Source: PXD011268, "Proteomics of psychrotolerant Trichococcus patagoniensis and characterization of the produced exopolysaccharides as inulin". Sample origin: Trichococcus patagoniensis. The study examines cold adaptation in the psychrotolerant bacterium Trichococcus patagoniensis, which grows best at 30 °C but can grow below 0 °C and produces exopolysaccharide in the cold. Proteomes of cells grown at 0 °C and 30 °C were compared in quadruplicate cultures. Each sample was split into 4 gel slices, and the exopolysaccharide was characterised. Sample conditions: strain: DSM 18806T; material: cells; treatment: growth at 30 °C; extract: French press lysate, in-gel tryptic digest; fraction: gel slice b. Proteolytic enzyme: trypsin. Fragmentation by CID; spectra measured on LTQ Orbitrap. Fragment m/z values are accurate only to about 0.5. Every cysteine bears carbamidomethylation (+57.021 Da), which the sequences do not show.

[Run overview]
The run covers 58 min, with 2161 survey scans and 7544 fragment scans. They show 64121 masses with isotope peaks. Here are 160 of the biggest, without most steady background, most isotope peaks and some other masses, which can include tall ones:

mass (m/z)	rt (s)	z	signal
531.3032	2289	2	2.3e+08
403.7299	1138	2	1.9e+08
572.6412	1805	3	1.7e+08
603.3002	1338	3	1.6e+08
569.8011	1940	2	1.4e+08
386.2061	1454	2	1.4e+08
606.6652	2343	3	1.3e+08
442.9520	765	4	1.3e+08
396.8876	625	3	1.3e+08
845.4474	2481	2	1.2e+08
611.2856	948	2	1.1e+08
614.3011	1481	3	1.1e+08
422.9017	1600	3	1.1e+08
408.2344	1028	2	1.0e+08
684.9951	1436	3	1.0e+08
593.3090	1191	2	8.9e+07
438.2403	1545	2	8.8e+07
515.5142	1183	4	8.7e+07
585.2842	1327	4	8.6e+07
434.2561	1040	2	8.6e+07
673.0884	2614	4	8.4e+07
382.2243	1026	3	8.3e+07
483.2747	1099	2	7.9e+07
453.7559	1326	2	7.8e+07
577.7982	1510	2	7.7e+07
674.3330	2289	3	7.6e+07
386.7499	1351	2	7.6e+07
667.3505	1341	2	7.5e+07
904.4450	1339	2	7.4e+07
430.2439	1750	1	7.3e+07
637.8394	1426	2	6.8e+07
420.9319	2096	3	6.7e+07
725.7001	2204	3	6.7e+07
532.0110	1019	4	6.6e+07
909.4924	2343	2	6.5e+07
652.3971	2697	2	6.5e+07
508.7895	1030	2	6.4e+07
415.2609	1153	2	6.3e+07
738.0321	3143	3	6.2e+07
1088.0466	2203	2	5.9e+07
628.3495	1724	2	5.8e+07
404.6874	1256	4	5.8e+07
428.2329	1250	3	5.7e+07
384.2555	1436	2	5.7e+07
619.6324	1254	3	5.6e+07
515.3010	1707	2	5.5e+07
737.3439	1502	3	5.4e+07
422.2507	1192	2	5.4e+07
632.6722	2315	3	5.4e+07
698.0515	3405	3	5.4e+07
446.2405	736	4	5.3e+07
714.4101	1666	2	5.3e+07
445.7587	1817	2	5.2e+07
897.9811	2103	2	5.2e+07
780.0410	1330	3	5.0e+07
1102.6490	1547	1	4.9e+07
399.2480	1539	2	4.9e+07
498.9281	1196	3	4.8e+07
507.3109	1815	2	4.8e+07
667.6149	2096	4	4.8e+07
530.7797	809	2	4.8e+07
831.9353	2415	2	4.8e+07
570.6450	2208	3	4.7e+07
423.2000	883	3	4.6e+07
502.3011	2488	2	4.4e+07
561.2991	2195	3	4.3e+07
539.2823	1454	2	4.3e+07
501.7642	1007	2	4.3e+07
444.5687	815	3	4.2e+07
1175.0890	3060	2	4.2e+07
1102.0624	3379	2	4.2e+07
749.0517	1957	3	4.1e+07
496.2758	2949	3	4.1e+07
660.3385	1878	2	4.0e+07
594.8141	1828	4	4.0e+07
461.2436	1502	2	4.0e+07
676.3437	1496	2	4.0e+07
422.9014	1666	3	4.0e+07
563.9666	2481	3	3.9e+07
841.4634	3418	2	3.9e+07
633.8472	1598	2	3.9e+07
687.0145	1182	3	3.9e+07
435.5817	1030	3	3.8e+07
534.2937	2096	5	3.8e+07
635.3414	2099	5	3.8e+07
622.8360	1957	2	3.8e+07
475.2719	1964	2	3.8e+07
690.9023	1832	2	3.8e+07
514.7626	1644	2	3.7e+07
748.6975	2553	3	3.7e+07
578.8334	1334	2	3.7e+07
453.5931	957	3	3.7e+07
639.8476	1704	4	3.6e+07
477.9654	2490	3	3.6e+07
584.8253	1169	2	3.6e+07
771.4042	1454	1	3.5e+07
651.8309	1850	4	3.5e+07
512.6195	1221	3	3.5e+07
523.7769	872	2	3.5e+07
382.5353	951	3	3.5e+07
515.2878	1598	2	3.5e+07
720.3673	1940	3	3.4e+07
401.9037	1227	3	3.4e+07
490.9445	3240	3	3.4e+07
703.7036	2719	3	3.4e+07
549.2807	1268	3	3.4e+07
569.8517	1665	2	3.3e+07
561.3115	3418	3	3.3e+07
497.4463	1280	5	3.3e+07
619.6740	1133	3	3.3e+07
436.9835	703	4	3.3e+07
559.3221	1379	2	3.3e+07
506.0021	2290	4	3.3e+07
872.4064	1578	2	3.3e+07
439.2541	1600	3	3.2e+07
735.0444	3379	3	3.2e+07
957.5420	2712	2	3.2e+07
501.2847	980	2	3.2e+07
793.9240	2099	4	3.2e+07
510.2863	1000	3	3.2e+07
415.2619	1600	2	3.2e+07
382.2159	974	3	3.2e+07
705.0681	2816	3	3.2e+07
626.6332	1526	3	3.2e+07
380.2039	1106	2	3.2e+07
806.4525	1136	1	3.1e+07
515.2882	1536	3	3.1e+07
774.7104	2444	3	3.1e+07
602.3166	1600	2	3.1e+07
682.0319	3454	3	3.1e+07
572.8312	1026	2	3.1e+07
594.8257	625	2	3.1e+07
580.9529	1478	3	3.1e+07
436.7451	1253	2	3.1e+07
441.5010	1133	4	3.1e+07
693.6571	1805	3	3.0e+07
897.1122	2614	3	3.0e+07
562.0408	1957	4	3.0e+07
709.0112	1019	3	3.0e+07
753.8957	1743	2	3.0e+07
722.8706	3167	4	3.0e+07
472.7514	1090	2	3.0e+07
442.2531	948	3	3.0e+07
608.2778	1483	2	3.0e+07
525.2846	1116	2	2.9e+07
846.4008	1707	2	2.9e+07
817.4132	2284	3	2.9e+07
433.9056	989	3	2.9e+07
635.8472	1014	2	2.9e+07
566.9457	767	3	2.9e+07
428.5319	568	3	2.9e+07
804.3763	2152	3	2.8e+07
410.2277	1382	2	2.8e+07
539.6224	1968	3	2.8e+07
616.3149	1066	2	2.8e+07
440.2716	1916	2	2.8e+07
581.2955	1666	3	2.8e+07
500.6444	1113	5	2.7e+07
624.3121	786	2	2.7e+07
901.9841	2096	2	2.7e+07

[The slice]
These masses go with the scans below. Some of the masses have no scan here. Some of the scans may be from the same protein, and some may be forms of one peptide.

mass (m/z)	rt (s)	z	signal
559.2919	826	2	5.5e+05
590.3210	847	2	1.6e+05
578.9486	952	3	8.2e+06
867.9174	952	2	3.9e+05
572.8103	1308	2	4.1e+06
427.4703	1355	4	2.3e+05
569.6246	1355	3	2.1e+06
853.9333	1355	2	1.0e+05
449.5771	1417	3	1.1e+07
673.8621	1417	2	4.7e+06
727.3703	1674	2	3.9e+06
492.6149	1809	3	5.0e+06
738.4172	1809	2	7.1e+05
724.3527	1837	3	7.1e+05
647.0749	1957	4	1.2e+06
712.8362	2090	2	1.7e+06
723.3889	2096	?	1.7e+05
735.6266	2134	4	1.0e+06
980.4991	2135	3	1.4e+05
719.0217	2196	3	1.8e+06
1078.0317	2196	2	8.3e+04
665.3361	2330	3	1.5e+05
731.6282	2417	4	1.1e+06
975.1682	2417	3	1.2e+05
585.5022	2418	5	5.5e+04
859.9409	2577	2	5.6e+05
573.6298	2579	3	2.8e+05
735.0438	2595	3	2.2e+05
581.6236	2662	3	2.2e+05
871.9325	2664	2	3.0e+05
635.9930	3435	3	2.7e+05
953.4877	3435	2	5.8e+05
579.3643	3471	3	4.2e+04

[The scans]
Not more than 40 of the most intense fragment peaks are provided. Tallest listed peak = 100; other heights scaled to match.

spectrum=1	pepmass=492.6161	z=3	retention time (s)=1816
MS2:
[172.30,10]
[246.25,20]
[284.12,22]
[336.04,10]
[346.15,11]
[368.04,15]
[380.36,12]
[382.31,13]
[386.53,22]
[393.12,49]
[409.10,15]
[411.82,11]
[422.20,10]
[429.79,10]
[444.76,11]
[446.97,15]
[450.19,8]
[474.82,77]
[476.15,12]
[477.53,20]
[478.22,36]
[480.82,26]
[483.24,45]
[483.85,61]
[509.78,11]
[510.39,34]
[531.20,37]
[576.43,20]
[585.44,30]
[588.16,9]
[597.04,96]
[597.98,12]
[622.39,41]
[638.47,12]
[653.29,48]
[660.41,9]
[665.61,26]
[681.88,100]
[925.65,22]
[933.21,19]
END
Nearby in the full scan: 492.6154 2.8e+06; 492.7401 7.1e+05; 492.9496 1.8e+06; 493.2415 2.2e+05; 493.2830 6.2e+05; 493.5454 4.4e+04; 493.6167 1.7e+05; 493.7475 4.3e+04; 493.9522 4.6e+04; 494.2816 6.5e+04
Peak annotations:
  681.88 y13++
  597.04 y11++
  653.29 y12++
  531.20 y10++
  585.44 b6
  665.61 b13++
  284.12 b3
  382.31 y7++
Proposed peptide: IGLMGIKPTYPSAK (prob. 99%)
Protein: Mannose-1-phosphate guanylyltransferase (C8U37_10250, A0A2T5IQ47)

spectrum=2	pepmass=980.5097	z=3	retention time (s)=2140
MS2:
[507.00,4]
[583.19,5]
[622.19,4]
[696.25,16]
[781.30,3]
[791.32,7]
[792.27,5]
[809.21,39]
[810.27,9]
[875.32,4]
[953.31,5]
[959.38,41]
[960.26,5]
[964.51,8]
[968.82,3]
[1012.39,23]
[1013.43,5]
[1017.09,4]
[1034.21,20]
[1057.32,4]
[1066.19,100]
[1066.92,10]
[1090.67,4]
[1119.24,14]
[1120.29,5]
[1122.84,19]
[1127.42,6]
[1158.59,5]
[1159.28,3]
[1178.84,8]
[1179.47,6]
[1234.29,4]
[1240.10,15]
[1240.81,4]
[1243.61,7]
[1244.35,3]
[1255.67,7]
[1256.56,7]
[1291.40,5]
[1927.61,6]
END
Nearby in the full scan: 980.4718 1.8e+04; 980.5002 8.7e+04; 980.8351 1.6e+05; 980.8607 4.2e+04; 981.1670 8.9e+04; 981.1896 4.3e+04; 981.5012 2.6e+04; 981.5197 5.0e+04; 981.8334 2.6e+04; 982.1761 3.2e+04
Peak annotations:
  1066.19 y18++
  809.21 b7
  1012.39 y9
  1122.84 y19++
  696.25 b6
  810.27 b7 isotope
  964.51 b16++
  1178.84 y20++
  1243.61 y21++
  791.32 b7-H2O
  1127.42 y10
  1927.61 b16
  1013.43 y9 isotope
  1291.40 b22++
  583.19 b5
  781.30 a7
Proposed peptide: TNTHELIPM(ox)ENFQIQDPKIDEAIVK (prob. 90%)
Protein: 23S rRNA m(5)U-1939 methyltransferase (C8U37_10689, A0A2T5IMB5)

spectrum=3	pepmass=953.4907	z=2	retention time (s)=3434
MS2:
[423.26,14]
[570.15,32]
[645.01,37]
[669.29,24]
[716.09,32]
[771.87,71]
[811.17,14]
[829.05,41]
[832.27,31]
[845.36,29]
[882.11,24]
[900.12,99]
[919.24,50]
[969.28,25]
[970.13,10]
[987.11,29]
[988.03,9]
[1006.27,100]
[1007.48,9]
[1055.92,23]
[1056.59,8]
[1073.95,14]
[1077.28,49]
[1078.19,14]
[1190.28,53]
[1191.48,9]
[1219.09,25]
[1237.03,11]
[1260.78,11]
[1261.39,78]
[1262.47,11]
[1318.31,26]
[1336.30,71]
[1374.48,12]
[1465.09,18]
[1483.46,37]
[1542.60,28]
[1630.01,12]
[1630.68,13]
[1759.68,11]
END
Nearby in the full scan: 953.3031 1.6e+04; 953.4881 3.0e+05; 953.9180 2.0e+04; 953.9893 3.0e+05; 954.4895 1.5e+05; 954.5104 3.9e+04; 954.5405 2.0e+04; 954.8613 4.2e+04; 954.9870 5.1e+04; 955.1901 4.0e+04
Peak annotations:
  1006.27 y8
  900.12 b9
  1261.39 y11
  1336.30 b13
  771.87 y14++
  1190.28 y10
  919.24 y7
  1077.28 y9
  829.05 b8
  645.01 b6
  1483.46 b14
  570.15 y4
  716.09 b7
  832.27 y6
  845.36 y15++
  987.11 b10
  1542.60 y14
  1318.31 b13-H2O
  969.28 b10-H2O
  882.11 b9-H2O
  669.29 y5
  811.17 b8-H2O
  423.26 y3
  1078.19 y9 isotope
  1630.68 b15
  1374.48 y12
  1759.68 b16
  1262.47 y11 isotope
  970.13 b10-H2O isotope
  988.03 b10 isotope
  1191.48 y10 isotope
Proposed peptide: DTFPAIALASSYVFFEK (prob. 99%)
Protein: Mannose-1-phosphate guanylyltransferase (C8U37_10250, A0A2T5IQ47)

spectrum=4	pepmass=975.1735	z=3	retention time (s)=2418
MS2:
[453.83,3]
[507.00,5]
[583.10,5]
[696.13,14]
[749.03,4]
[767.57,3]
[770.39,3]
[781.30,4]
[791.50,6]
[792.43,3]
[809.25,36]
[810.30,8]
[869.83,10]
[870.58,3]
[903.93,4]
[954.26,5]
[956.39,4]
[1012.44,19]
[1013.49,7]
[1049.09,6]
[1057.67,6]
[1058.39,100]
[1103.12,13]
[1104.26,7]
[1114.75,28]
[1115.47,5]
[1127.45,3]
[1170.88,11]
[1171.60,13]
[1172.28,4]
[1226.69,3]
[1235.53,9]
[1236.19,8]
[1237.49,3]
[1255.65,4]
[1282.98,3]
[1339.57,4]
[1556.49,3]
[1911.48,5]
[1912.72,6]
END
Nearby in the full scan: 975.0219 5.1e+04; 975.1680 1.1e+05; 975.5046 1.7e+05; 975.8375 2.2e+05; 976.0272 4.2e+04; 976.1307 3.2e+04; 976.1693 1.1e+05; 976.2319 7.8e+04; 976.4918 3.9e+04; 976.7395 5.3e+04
Against scan 2, this peptide measures about 16.01 Da lighter. Shared peaks include scan 2's b5, b6, b7, y9 and y10. Moved by the same mass, divided by the ion's charge: that scan's b16++ to 956.39, b22++ to 1282.98, y18++ to 1058.39, y19++ to 1114.75, y21++ to 1235.53.
Peak annotations:
  1058.39 y18++
  809.25 b7
  1114.75 y19++
  1012.44 y9
  696.13 b6
  1171.60 y20++
  869.83 y22+++
  1235.53 y21++
  810.30 b7 isotope
  1013.49 y9 isotope
  1049.09 y18-H2O++
  583.10 b5
  1339.57 b23++
  956.39 b16++
  1255.65 y11
  749.03 y13++
  1226.69 y21-H2O++
  1237.49 y11-H2O
  1127.45 y10
  1282.98 b22++
  453.83 b8++
Proposed peptide: TNTHELIPMENFQIQDPKIDEAIVK (prob. 90%)
Protein: 23S rRNA m(5)U-1939 methyltransferase (C8U37_10689, A0A2T5IMB5)

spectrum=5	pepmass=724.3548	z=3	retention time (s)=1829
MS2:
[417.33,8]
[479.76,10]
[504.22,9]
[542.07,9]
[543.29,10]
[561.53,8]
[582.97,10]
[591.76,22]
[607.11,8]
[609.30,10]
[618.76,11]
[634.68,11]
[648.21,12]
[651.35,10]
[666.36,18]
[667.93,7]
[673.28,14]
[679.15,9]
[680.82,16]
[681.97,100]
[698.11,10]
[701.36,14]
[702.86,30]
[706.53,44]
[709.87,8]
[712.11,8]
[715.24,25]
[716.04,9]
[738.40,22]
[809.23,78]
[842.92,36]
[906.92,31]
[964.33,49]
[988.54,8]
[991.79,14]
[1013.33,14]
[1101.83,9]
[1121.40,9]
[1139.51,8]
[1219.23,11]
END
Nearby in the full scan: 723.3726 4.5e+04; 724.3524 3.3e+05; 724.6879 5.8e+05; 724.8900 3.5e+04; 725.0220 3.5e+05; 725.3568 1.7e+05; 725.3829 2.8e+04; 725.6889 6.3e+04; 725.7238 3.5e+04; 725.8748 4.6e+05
Compared with scan 2, the neutral mass is about 768.46 Da lighter. Recurring here: scan 2's b7 and b16++. Shifted by that mass, divided by the ion's charge: scan 2's b22++ to 906.92 (b15++ here), y18++ to 681.97 (y11++ here), y19++ to 738.40 (y12++ here).
Peak annotations:
  681.97 y11++
  809.23 b7
  964.33 b16++
  842.92 b14++
  906.92 b15++
  738.40 y12++
  591.76 b10++
  1013.33 b17++
  582.97 b5 or b10-H2O++
  679.15 b6-NH3
Proposed peptide: TNTHELIPM(ox)ENFQIQDPK (prob. 90%)
Protein: 23S rRNA m(5)U-1939 methyltransferase (C8U37_10689, A0A2T5IMB5)

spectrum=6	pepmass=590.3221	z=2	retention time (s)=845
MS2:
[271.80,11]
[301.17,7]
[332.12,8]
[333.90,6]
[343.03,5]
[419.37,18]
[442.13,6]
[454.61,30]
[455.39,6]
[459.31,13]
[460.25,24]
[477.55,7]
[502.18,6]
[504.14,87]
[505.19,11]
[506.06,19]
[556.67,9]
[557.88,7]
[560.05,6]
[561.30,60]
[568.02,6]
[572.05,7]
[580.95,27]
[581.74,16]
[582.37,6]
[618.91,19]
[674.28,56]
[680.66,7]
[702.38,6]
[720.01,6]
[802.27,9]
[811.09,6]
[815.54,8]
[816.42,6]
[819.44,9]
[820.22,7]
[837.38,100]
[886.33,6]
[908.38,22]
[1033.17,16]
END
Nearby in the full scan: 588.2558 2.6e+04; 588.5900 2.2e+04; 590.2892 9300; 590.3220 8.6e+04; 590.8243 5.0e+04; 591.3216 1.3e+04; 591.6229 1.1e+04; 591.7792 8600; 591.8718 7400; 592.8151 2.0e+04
Peak annotations:
  837.38 y7
  504.14 y9++
  561.30 y5
  674.28 y6
  454.61 y8++
  580.95 precursor-H2O++
  460.25 y4
  908.38 y8
  506.06 b5
  419.37 y7++
  1033.17 b10
  271.80 b3
  819.44 y7-H2O
  332.12 y3
  702.38 b7-H2O
  442.13 y4-H2O
  343.03 b4
Proposed peptide: GDVAYITKGQK (prob. 99%)
Protein: Mannose-1-phosphate guanylyltransferase (C8U37_10250, A0A2T5IQ47)

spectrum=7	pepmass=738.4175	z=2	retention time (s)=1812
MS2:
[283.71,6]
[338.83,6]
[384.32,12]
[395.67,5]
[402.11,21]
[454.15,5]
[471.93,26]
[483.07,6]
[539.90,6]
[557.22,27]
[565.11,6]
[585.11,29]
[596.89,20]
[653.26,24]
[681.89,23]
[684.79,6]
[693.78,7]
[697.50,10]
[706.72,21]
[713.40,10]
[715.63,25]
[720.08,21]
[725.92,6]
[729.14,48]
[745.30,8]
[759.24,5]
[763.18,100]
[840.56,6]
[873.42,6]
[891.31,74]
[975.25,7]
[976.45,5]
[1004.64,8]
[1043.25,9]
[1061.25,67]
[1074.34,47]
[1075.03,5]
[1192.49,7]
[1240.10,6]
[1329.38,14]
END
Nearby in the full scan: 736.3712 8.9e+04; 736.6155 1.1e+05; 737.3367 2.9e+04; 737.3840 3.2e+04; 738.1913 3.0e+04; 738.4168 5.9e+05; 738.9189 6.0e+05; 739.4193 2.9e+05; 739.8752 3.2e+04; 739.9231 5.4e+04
The same neutral mass as scan 1, in a different charge state and at about the same time. Shared peaks include scan 1's b6, y11++, y12++ and y13++.
Peak annotations:
  763.18 y7
  891.31 y8
  1061.25 y10
  729.14 precursor-H2O++
  1074.34 b10
  585.11 b6
  557.22 a6
  471.93 b5
  653.26 y12++
  681.89 y13++
  402.11 y4
  596.89 y11++
  1329.38 b13
  713.40 b7
  1043.25 y10-H2O
  745.30 y7-H2O
  1192.49 y11
  873.42 y8-H2O
  565.11 y5
  454.15 b5-H2O
Proposed peptide: IGLMGIKPTYPSAK (prob. 99%)
Protein: Mannose-1-phosphate guanylyltransferase (C8U37_10250, A0A2T5IQ47)

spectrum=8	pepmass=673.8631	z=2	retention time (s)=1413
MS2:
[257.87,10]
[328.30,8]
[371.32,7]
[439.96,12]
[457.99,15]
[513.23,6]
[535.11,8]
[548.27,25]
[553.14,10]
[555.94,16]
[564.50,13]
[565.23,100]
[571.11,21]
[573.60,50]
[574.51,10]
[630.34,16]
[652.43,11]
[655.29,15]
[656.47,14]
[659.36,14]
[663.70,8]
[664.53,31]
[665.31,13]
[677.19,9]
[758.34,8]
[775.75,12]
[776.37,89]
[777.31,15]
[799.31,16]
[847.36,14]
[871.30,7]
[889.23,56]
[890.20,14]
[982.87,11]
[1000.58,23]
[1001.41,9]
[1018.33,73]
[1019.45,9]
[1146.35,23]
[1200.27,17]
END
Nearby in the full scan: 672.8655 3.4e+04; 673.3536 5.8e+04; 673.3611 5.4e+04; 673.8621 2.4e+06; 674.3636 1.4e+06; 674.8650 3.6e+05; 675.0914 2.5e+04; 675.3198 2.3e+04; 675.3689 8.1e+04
Peak annotations:
  565.23 b10++
  776.37 y7
  1018.33 y9
  889.23 y8
  573.60 y10++
  664.53 precursor-H2O++
  548.27 y5
  1146.35 y10
  571.11 b5
  1200.27 b11
  799.31 b7
  630.34 y11++
  777.31 y7 isotope
  457.99 b4
  890.20 y8 isotope
  439.96 b4-H2O
  553.14 b5-H2O
  677.19 y6
  1019.45 y9 isotope
  871.30 y8-H2O
Proposed peptide: SLQELVESDKAK (prob. 99%)
Protein: Mannose-1-phosphate guanylyltransferase (C8U37_10250, A0A2T5IQ47)

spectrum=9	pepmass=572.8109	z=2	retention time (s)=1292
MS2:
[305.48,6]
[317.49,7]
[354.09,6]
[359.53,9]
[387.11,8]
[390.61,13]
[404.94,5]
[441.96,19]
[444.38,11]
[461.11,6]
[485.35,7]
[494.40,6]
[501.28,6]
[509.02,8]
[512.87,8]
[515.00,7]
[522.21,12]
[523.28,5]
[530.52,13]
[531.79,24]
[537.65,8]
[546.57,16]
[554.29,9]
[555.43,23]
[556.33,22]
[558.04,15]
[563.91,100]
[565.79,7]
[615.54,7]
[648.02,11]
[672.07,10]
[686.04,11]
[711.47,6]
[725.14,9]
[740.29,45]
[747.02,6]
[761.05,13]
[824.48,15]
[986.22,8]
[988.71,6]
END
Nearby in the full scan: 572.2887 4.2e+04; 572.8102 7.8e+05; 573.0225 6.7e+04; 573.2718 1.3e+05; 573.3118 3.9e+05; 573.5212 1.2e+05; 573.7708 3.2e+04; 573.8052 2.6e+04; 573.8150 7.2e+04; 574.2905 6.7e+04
Peak annotations:
  563.91 precursor-H2O++
  740.29 y6
  530.52 y4
  444.38 y7++
  387.11 b4-H2O
  615.54 b6
  988.71 y8
Proposed peptide: VGTM(ox)PLQNLR (prob. 98%)
Protein: 23S rRNA m(5)U-1939 methyltransferase (C8U37_10689, A0A2T5IMB5)

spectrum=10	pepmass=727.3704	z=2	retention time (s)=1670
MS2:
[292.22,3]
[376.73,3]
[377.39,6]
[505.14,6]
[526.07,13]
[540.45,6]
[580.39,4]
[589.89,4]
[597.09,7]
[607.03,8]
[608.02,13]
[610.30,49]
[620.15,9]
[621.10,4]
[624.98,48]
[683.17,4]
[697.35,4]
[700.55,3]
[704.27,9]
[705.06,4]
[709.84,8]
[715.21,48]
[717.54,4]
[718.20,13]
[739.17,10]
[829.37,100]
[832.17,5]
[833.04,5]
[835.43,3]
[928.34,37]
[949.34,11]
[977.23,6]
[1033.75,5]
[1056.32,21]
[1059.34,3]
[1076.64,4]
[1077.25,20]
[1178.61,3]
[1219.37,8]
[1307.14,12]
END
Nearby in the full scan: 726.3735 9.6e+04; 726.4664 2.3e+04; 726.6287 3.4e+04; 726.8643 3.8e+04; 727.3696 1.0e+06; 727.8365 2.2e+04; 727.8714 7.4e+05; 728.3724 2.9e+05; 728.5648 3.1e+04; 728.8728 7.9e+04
Peak annotations:
  829.37 y7
  610.30 y10++
  715.21 y6
  624.98 b5
  928.34 y8
  1056.32 y9
  1077.25 b9
  718.20 precursor-H2O++
  526.07 b4
  608.02 b5-NH3
  949.34 b8
  739.17 b6
  607.03 b5-H2O
  1219.37 y10
  597.09 a5
  505.14 y4
  697.35 y6-H2O
  1059.34 b9-H2O
  1178.61 b10
Proposed peptide: SFYQVNPIQTEK (prob. 99%)
Protein: 23S rRNA m(5)U-1939 methyltransferase (C8U37_10689, A0A2T5IMB5)

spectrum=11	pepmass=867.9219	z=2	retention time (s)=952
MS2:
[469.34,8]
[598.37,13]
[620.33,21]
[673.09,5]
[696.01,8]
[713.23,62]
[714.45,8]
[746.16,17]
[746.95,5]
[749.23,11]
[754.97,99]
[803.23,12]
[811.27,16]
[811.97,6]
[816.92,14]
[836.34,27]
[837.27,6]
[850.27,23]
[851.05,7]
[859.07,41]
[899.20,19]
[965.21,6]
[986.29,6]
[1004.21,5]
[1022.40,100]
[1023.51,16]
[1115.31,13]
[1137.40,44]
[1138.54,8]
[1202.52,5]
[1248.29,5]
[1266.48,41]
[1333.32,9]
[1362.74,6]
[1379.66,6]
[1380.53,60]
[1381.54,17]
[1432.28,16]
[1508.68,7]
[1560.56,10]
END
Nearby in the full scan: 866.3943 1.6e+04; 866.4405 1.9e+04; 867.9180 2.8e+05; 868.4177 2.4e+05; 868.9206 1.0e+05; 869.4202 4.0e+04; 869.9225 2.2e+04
Peak annotations:
  1022.40 y9
  754.97 y13++
  713.23 b6
  1380.53 y12
  1137.40 y10
  859.07 precursor-H2O++
  1266.48 y11
  836.34 y7
  620.33 y5
  899.20 b8
  1381.54 y12 isotope
  811.27 y14++
  1023.51 y9 isotope
  1115.31 b10
  598.37 b5
  749.23 y6
  1560.56 b14
  1333.32 b12
  469.34 b4
  1138.54 y10 isotope
  1508.68 y13
  965.21 y8
  986.29 b9
  837.27 y7 isotope
  1004.21 y9-H2O
  1202.52 b11
  1248.29 y11-H2O
Proposed peptide: LLKNEDGESESMVQR (prob. 99%)
Protein: Mannose-1-phosphate guanylyltransferase (C8U37_10250, A0A2T5IQ47)

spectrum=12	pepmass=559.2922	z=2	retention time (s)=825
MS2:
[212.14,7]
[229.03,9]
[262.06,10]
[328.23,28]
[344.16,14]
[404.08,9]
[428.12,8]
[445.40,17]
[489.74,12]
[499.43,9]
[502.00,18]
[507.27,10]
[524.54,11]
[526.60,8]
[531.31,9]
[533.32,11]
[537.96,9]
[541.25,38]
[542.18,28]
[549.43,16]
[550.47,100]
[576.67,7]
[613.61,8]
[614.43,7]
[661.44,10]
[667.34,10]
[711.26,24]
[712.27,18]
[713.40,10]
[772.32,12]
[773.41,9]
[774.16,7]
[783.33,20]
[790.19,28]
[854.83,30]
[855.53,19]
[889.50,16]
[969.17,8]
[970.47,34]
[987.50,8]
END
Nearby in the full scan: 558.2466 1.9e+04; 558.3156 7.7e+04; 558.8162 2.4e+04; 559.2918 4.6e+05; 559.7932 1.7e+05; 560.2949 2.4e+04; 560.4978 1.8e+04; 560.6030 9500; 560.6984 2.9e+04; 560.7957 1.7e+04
Peak annotations:
  550.47 precursor-H2O++
  328.23 b3
  445.40 y7++
  889.50 y7
  533.32 y4
  667.34 b6-NH3
  661.44 y5
  229.03 b2
  212.14 b2-NH3
Proposed peptide: NNVEQVMKR (prob. 99%)
Protein: 23S rRNA m(5)U-1939 methyltransferase (C8U37_10689, A0A2T5IMB5)

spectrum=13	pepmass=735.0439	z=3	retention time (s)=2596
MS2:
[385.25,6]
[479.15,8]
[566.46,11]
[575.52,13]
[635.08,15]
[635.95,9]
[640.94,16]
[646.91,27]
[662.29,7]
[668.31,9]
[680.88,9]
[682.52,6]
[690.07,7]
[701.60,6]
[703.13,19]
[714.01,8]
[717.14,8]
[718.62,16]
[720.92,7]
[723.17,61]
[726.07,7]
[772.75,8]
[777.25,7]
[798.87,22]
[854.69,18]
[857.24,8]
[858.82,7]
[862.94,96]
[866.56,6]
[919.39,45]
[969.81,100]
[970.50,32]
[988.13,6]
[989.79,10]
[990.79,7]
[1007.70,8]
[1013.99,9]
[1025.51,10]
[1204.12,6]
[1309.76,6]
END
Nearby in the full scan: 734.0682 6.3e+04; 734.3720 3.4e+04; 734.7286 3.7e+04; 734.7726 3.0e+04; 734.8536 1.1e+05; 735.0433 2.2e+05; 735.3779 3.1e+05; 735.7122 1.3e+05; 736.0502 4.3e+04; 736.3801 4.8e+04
Peak annotations: nothing assigned
Proposed peptide: not identified

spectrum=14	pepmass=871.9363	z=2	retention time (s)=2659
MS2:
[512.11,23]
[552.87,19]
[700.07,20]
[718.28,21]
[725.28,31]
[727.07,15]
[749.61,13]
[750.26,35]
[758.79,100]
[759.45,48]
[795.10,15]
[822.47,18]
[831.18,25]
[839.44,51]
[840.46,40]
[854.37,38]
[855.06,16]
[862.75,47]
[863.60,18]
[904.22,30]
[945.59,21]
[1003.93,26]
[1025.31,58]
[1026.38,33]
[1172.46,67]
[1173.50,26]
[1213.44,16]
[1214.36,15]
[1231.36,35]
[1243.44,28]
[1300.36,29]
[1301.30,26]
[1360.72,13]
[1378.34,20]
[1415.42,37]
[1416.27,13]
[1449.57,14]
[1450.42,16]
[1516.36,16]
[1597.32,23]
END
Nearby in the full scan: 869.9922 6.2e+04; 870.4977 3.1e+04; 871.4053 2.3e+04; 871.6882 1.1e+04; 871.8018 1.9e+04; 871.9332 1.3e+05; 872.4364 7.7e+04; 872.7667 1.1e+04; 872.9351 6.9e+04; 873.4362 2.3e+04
Peak annotations:
  758.79 y14++
  1172.46 y10
  1025.31 y9
  839.44 y8
  862.75 precursor-H2O++
  1415.42 y13
  1231.36 b12
  1026.38 y9 isotope
  725.28 y7
  904.22 b8
  1300.36 y12
  1243.44 y11
  1301.30 y12 isotope
  1173.50 y10 isotope
  512.11 y4
  718.28 b7
  1378.34 b13
  700.07 b7-H2O
  1213.44 b12-H2O
  1449.57 b14
  1416.27 y13 isotope
Proposed peptide: LITDGAM(ox)WNGGVFAFK (prob. 99%)
Protein: Mannose-1-phosphate guanylyltransferase (C8U37_10250, A0A2T5IQ47)

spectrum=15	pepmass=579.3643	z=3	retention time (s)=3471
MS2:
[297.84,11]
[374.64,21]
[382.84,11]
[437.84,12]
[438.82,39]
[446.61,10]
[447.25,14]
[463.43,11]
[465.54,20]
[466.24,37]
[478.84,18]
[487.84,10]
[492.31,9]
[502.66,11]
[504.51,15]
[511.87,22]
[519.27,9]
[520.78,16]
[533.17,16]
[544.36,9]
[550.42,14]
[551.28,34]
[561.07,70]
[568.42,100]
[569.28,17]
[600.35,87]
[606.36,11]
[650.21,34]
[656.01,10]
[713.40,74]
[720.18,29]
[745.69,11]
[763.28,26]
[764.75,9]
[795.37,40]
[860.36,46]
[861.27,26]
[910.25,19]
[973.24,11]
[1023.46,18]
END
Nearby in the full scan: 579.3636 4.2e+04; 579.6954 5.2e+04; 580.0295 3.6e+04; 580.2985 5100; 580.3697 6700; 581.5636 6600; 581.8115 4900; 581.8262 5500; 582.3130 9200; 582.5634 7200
Peak annotations:
  600.35 y6 or y11++
  713.40 y7
  860.36 y8
  795.37 b16++
  438.82 b9++
  466.24 b5
  650.21 b7
  720.18 y14++
  861.27 y8 isotope
  763.28 b8
  1023.46 b10
  519.27 b6-H2O
Proposed peptide: IAIPAALLLFIPADAVK (prob. 90%)
Protein: PTS system mannose-specific IIC component (C8U37_10882, A0A2T5IL07)

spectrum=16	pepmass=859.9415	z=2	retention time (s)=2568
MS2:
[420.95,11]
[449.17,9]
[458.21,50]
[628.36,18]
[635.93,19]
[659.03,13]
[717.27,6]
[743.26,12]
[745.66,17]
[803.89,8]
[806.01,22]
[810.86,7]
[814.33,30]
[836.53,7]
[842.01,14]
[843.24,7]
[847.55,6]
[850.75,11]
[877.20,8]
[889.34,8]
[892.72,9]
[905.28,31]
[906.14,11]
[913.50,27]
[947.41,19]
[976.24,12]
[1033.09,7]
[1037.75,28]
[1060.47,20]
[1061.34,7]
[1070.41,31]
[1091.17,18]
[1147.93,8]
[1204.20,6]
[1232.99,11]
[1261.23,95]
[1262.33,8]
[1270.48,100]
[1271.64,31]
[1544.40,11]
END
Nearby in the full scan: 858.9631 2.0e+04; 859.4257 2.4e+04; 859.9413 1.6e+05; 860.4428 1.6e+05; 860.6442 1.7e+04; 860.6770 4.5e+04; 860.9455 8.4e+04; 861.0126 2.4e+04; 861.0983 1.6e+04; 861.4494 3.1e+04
Peak annotations:
  1270.48 y12
  1261.23 b12
  458.21 y4
  905.28 b8
  1271.64 y12 isotope
  814.33 y8
  913.50 y9
  806.01 b7
  1060.47 y10
  635.93 y12++
  628.36 y6
  1091.17 b10
  745.66 y14++
  659.03 b6
  976.24 b9
  743.26 y7
  850.75 precursor-H2O++
  906.14 b8 isotope
  1544.40 b15
  420.95 a4
  449.17 b4
  877.20 a8
  1262.33 b12 isotope
  1061.34 y10 isotope
  810.86 y15++
  717.27 y13++
Proposed peptide: VEGYPLFVADGLPGER (prob. 99%)
Protein: 23S rRNA m(5)U-1939 methyltransferase (C8U37_10689, A0A2T5IMB5)

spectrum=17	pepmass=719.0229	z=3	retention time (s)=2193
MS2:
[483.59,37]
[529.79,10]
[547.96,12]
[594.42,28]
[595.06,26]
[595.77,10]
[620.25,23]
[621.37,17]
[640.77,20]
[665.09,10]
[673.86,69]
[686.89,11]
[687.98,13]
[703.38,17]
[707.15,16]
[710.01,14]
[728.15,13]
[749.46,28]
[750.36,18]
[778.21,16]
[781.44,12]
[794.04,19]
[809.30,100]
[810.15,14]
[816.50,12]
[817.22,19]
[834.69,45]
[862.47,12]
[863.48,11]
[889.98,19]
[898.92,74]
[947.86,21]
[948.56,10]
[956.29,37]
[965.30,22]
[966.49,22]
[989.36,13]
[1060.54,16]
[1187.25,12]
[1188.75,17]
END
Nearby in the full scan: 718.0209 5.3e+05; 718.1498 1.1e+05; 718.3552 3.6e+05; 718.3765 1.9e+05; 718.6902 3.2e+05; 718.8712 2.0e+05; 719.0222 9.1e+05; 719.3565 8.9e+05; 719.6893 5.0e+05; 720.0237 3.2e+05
Relative to scan 5, the neutral mass is about 16.00 Da lighter. Recurring here: scan 5's b7. Moved by the same mass, divided by the ion's charge: scan 5's b14++ to 834.69, b15++ to 898.92, b16++ to 956.29, y11++ to 673.86.
Peak annotations:
  809.30 b7
  898.92 b15++
  673.86 y11++
  834.69 b14++
  956.29 b16++
  640.77 b11++
  889.98 b15-H2O++
  810.15 b7 isotope
  989.36 y8
  781.44 a7
Proposed peptide: TNTHELIPMENFQIQDPK (prob. 90%)
Protein: 23S rRNA m(5)U-1939 methyltransferase (C8U37_10689, A0A2T5IMB5)

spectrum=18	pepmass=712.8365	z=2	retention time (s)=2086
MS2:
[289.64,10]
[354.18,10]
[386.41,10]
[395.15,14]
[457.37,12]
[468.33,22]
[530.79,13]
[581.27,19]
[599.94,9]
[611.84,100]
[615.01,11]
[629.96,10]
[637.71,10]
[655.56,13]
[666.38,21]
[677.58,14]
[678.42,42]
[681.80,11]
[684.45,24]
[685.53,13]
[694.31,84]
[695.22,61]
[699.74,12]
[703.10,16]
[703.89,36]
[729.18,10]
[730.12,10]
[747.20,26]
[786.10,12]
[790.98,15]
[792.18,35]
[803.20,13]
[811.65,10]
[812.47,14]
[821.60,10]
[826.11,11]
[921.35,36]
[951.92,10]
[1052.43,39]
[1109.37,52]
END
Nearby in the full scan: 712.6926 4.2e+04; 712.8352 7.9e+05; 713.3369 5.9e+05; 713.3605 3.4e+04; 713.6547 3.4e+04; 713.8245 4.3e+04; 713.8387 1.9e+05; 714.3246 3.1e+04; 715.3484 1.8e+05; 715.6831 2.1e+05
Peak annotations:
  611.84 y10++
  1109.37 y9
  678.42 y5
  1052.43 y8
  921.35 y7
  703.89 precursor-H2O++
  792.18 y6
  747.20 b7
  581.27 y4
  395.15 y3
  729.18 b7-H2O
Proposed peptide: TTIGMENPWGYR (prob. 99%)
Protein: 23S rRNA m(5)U-1939 methyltransferase (C8U37_10689, A0A2T5IMB5)

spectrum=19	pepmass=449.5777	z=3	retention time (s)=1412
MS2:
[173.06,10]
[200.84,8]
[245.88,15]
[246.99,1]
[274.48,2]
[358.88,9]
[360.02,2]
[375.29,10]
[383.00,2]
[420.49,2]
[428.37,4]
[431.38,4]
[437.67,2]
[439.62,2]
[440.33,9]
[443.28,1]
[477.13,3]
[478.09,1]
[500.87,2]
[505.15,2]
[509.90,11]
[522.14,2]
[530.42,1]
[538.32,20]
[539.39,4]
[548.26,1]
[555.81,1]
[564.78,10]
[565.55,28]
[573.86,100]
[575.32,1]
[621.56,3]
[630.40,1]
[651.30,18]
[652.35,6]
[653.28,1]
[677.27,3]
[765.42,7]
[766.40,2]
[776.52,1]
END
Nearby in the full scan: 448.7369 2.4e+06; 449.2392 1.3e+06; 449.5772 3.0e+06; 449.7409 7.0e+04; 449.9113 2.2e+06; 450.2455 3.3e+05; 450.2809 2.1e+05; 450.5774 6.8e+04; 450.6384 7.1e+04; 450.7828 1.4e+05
Same neutral mass as scan 8, at another charge and at about the same time. The peaks in common include that scan's b10++, y6 and y10++.
Peak annotations:
  573.86 y10++
  565.55 b10++
  509.90 y9++
  173.06 a2
  440.33 b4-H2O
  677.27 y6
  383.00 y10+++
Proposed peptide: SLQELVESDKAK (prob. 99%)
Protein: Mannose-1-phosphate guanylyltransferase (C8U37_10250, A0A2T5IQ47)

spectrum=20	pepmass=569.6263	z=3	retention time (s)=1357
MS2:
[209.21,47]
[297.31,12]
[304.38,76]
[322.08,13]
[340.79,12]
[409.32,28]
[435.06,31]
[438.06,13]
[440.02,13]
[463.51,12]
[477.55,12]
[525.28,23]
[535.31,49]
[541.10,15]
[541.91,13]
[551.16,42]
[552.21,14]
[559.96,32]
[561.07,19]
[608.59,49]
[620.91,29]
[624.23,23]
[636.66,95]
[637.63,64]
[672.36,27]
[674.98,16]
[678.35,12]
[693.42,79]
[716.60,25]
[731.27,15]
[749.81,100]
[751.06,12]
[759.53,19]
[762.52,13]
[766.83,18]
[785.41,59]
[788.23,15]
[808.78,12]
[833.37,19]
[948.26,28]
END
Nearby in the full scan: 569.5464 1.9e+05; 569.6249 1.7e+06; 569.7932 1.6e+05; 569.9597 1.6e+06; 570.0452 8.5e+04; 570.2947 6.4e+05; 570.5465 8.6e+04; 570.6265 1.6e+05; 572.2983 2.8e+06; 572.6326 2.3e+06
Peak annotations:
  749.81 y14++
  636.66 y12++
  693.42 y13++
  304.38 y2
  785.41 y15++
  608.59 y11++
  209.21 b2
  559.96 y10++
  435.06 b4
  620.91 b13++
  948.26 y8
  833.37 y7
  759.53 b8
  766.83 b15++
  322.08 b3
  438.06 b9++
  762.52 y6
Proposed peptide: HALIGPGIDASHAYER (prob. 99%)
Protein: Putative aminopeptidase FrvX (C8U37_10184, A0A2T5IQZ8)

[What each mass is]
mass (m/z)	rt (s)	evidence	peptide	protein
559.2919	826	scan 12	NNVEQVMKR	23S rRNA m(5)U-1939 methyltransferase (A0A2T5IMB5)
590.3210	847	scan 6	GDVAYITKGQK	Mannose-1-phosphate guanylyltransferase (A0A2T5IQ47)
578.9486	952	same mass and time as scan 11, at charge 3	LLKNEDGESESMVQR	Mannose-1-phosphate guanylyltransferase (A0A2T5IQ47)
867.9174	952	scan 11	LLKNEDGESESMVQR	Mannose-1-phosphate guanylyltransferase (A0A2T5IQ47)
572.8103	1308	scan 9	VGTM(ox)PLQNLR	23S rRNA m(5)U-1939 methyltransferase (A0A2T5IMB5)
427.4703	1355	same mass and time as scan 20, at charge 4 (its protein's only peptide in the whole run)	HALIGPGIDASHAYER	Putative aminopeptidase FrvX (A0A2T5IQZ8) (rests on one peptide)
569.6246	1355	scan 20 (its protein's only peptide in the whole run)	HALIGPGIDASHAYER	Putative aminopeptidase FrvX (A0A2T5IQZ8) (rests on one peptide)
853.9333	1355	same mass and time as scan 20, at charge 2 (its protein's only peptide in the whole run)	HALIGPGIDASHAYER	Putative aminopeptidase FrvX (A0A2T5IQZ8) (rests on one peptide)
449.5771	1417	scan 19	SLQELVESDKAK	Mannose-1-phosphate guanylyltransferase (A0A2T5IQ47)
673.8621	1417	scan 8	SLQELVESDKAK	Mannose-1-phosphate guanylyltransferase (A0A2T5IQ47)
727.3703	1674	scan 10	SFYQVNPIQTEK	23S rRNA m(5)U-1939 methyltransferase (A0A2T5IMB5)
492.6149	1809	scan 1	IGLMGIKPTYPSAK	Mannose-1-phosphate guanylyltransferase (A0A2T5IQ47)
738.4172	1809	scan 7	IGLMGIKPTYPSAK	Mannose-1-phosphate guanylyltransferase (A0A2T5IQ47)
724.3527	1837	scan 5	TNTHELIPM(ox)ENFQIQDPK	23S rRNA m(5)U-1939 methyltransferase (A0A2T5IMB5)
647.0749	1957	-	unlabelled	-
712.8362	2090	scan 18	TTIGMENPWGYR	23S rRNA m(5)U-1939 methyltransferase (A0A2T5IMB5)
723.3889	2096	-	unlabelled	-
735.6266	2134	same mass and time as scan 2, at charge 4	TNTHELIPM(ox)ENFQIQDPKIDEAIVK	23S rRNA m(5)U-1939 methyltransferase (A0A2T5IMB5)
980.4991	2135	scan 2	TNTHELIPM(ox)ENFQIQDPKIDEAIVK	23S rRNA m(5)U-1939 methyltransferase (A0A2T5IMB5)
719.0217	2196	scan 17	TNTHELIPMENFQIQDPK	23S rRNA m(5)U-1939 methyltransferase (A0A2T5IMB5)
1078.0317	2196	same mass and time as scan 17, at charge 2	TNTHELIPMENFQIQDPK	23S rRNA m(5)U-1939 methyltransferase (A0A2T5IMB5)
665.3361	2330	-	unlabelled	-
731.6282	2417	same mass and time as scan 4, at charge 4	TNTHELIPMENFQIQDPKIDEAIVK	23S rRNA m(5)U-1939 methyltransferase (A0A2T5IMB5)
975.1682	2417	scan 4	TNTHELIPMENFQIQDPKIDEAIVK	23S rRNA m(5)U-1939 methyltransferase (A0A2T5IMB5)
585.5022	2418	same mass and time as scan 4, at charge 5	TNTHELIPMENFQIQDPKIDEAIVK	23S rRNA m(5)U-1939 methyltransferase (A0A2T5IMB5)
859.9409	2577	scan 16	VEGYPLFVADGLPGER	23S rRNA m(5)U-1939 methyltransferase (A0A2T5IMB5)
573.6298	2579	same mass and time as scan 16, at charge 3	VEGYPLFVADGLPGER	23S rRNA m(5)U-1939 methyltransferase (A0A2T5IMB5)
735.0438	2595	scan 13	unlabelled	-
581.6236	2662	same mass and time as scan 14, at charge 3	LITDGAM(ox)WNGGVFAFK	Mannose-1-phosphate guanylyltransferase (A0A2T5IQ47)
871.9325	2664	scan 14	LITDGAM(ox)WNGGVFAFK	Mannose-1-phosphate guanylyltransferase (A0A2T5IQ47)
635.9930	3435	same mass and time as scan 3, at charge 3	DTFPAIALASSYVFFEK	Mannose-1-phosphate guanylyltransferase (A0A2T5IQ47)
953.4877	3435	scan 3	DTFPAIALASSYVFFEK	Mannose-1-phosphate guanylyltransferase (A0A2T5IQ47)
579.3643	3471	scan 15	IAIPAALLLFIPADAVK	PTS system mannose-specific IIC component (A0A2T5IL07)

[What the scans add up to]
- Scans 1, 3, 6, 7, 8, 11, 14 and 19: 6 peptides of Mannose-1-phosphate guanylyltransferase (C8U37_10250, A0A2T5IQ47). These scans cover residues 29-43, 87-103, 130-155, 183-198 and 399-409 of its 442 residues.
- Scans 2, 4, 5, 9, 10, 12, 16, 17 and 18: 7 peptides of 23S rRNA m(5)U-1939 methyltransferase (C8U37_10689, A0A2T5IMB5). These scans cover residues 33-48, 86-95, 105-113, 124-135, 156-180 and 288-299 of its 460 residues.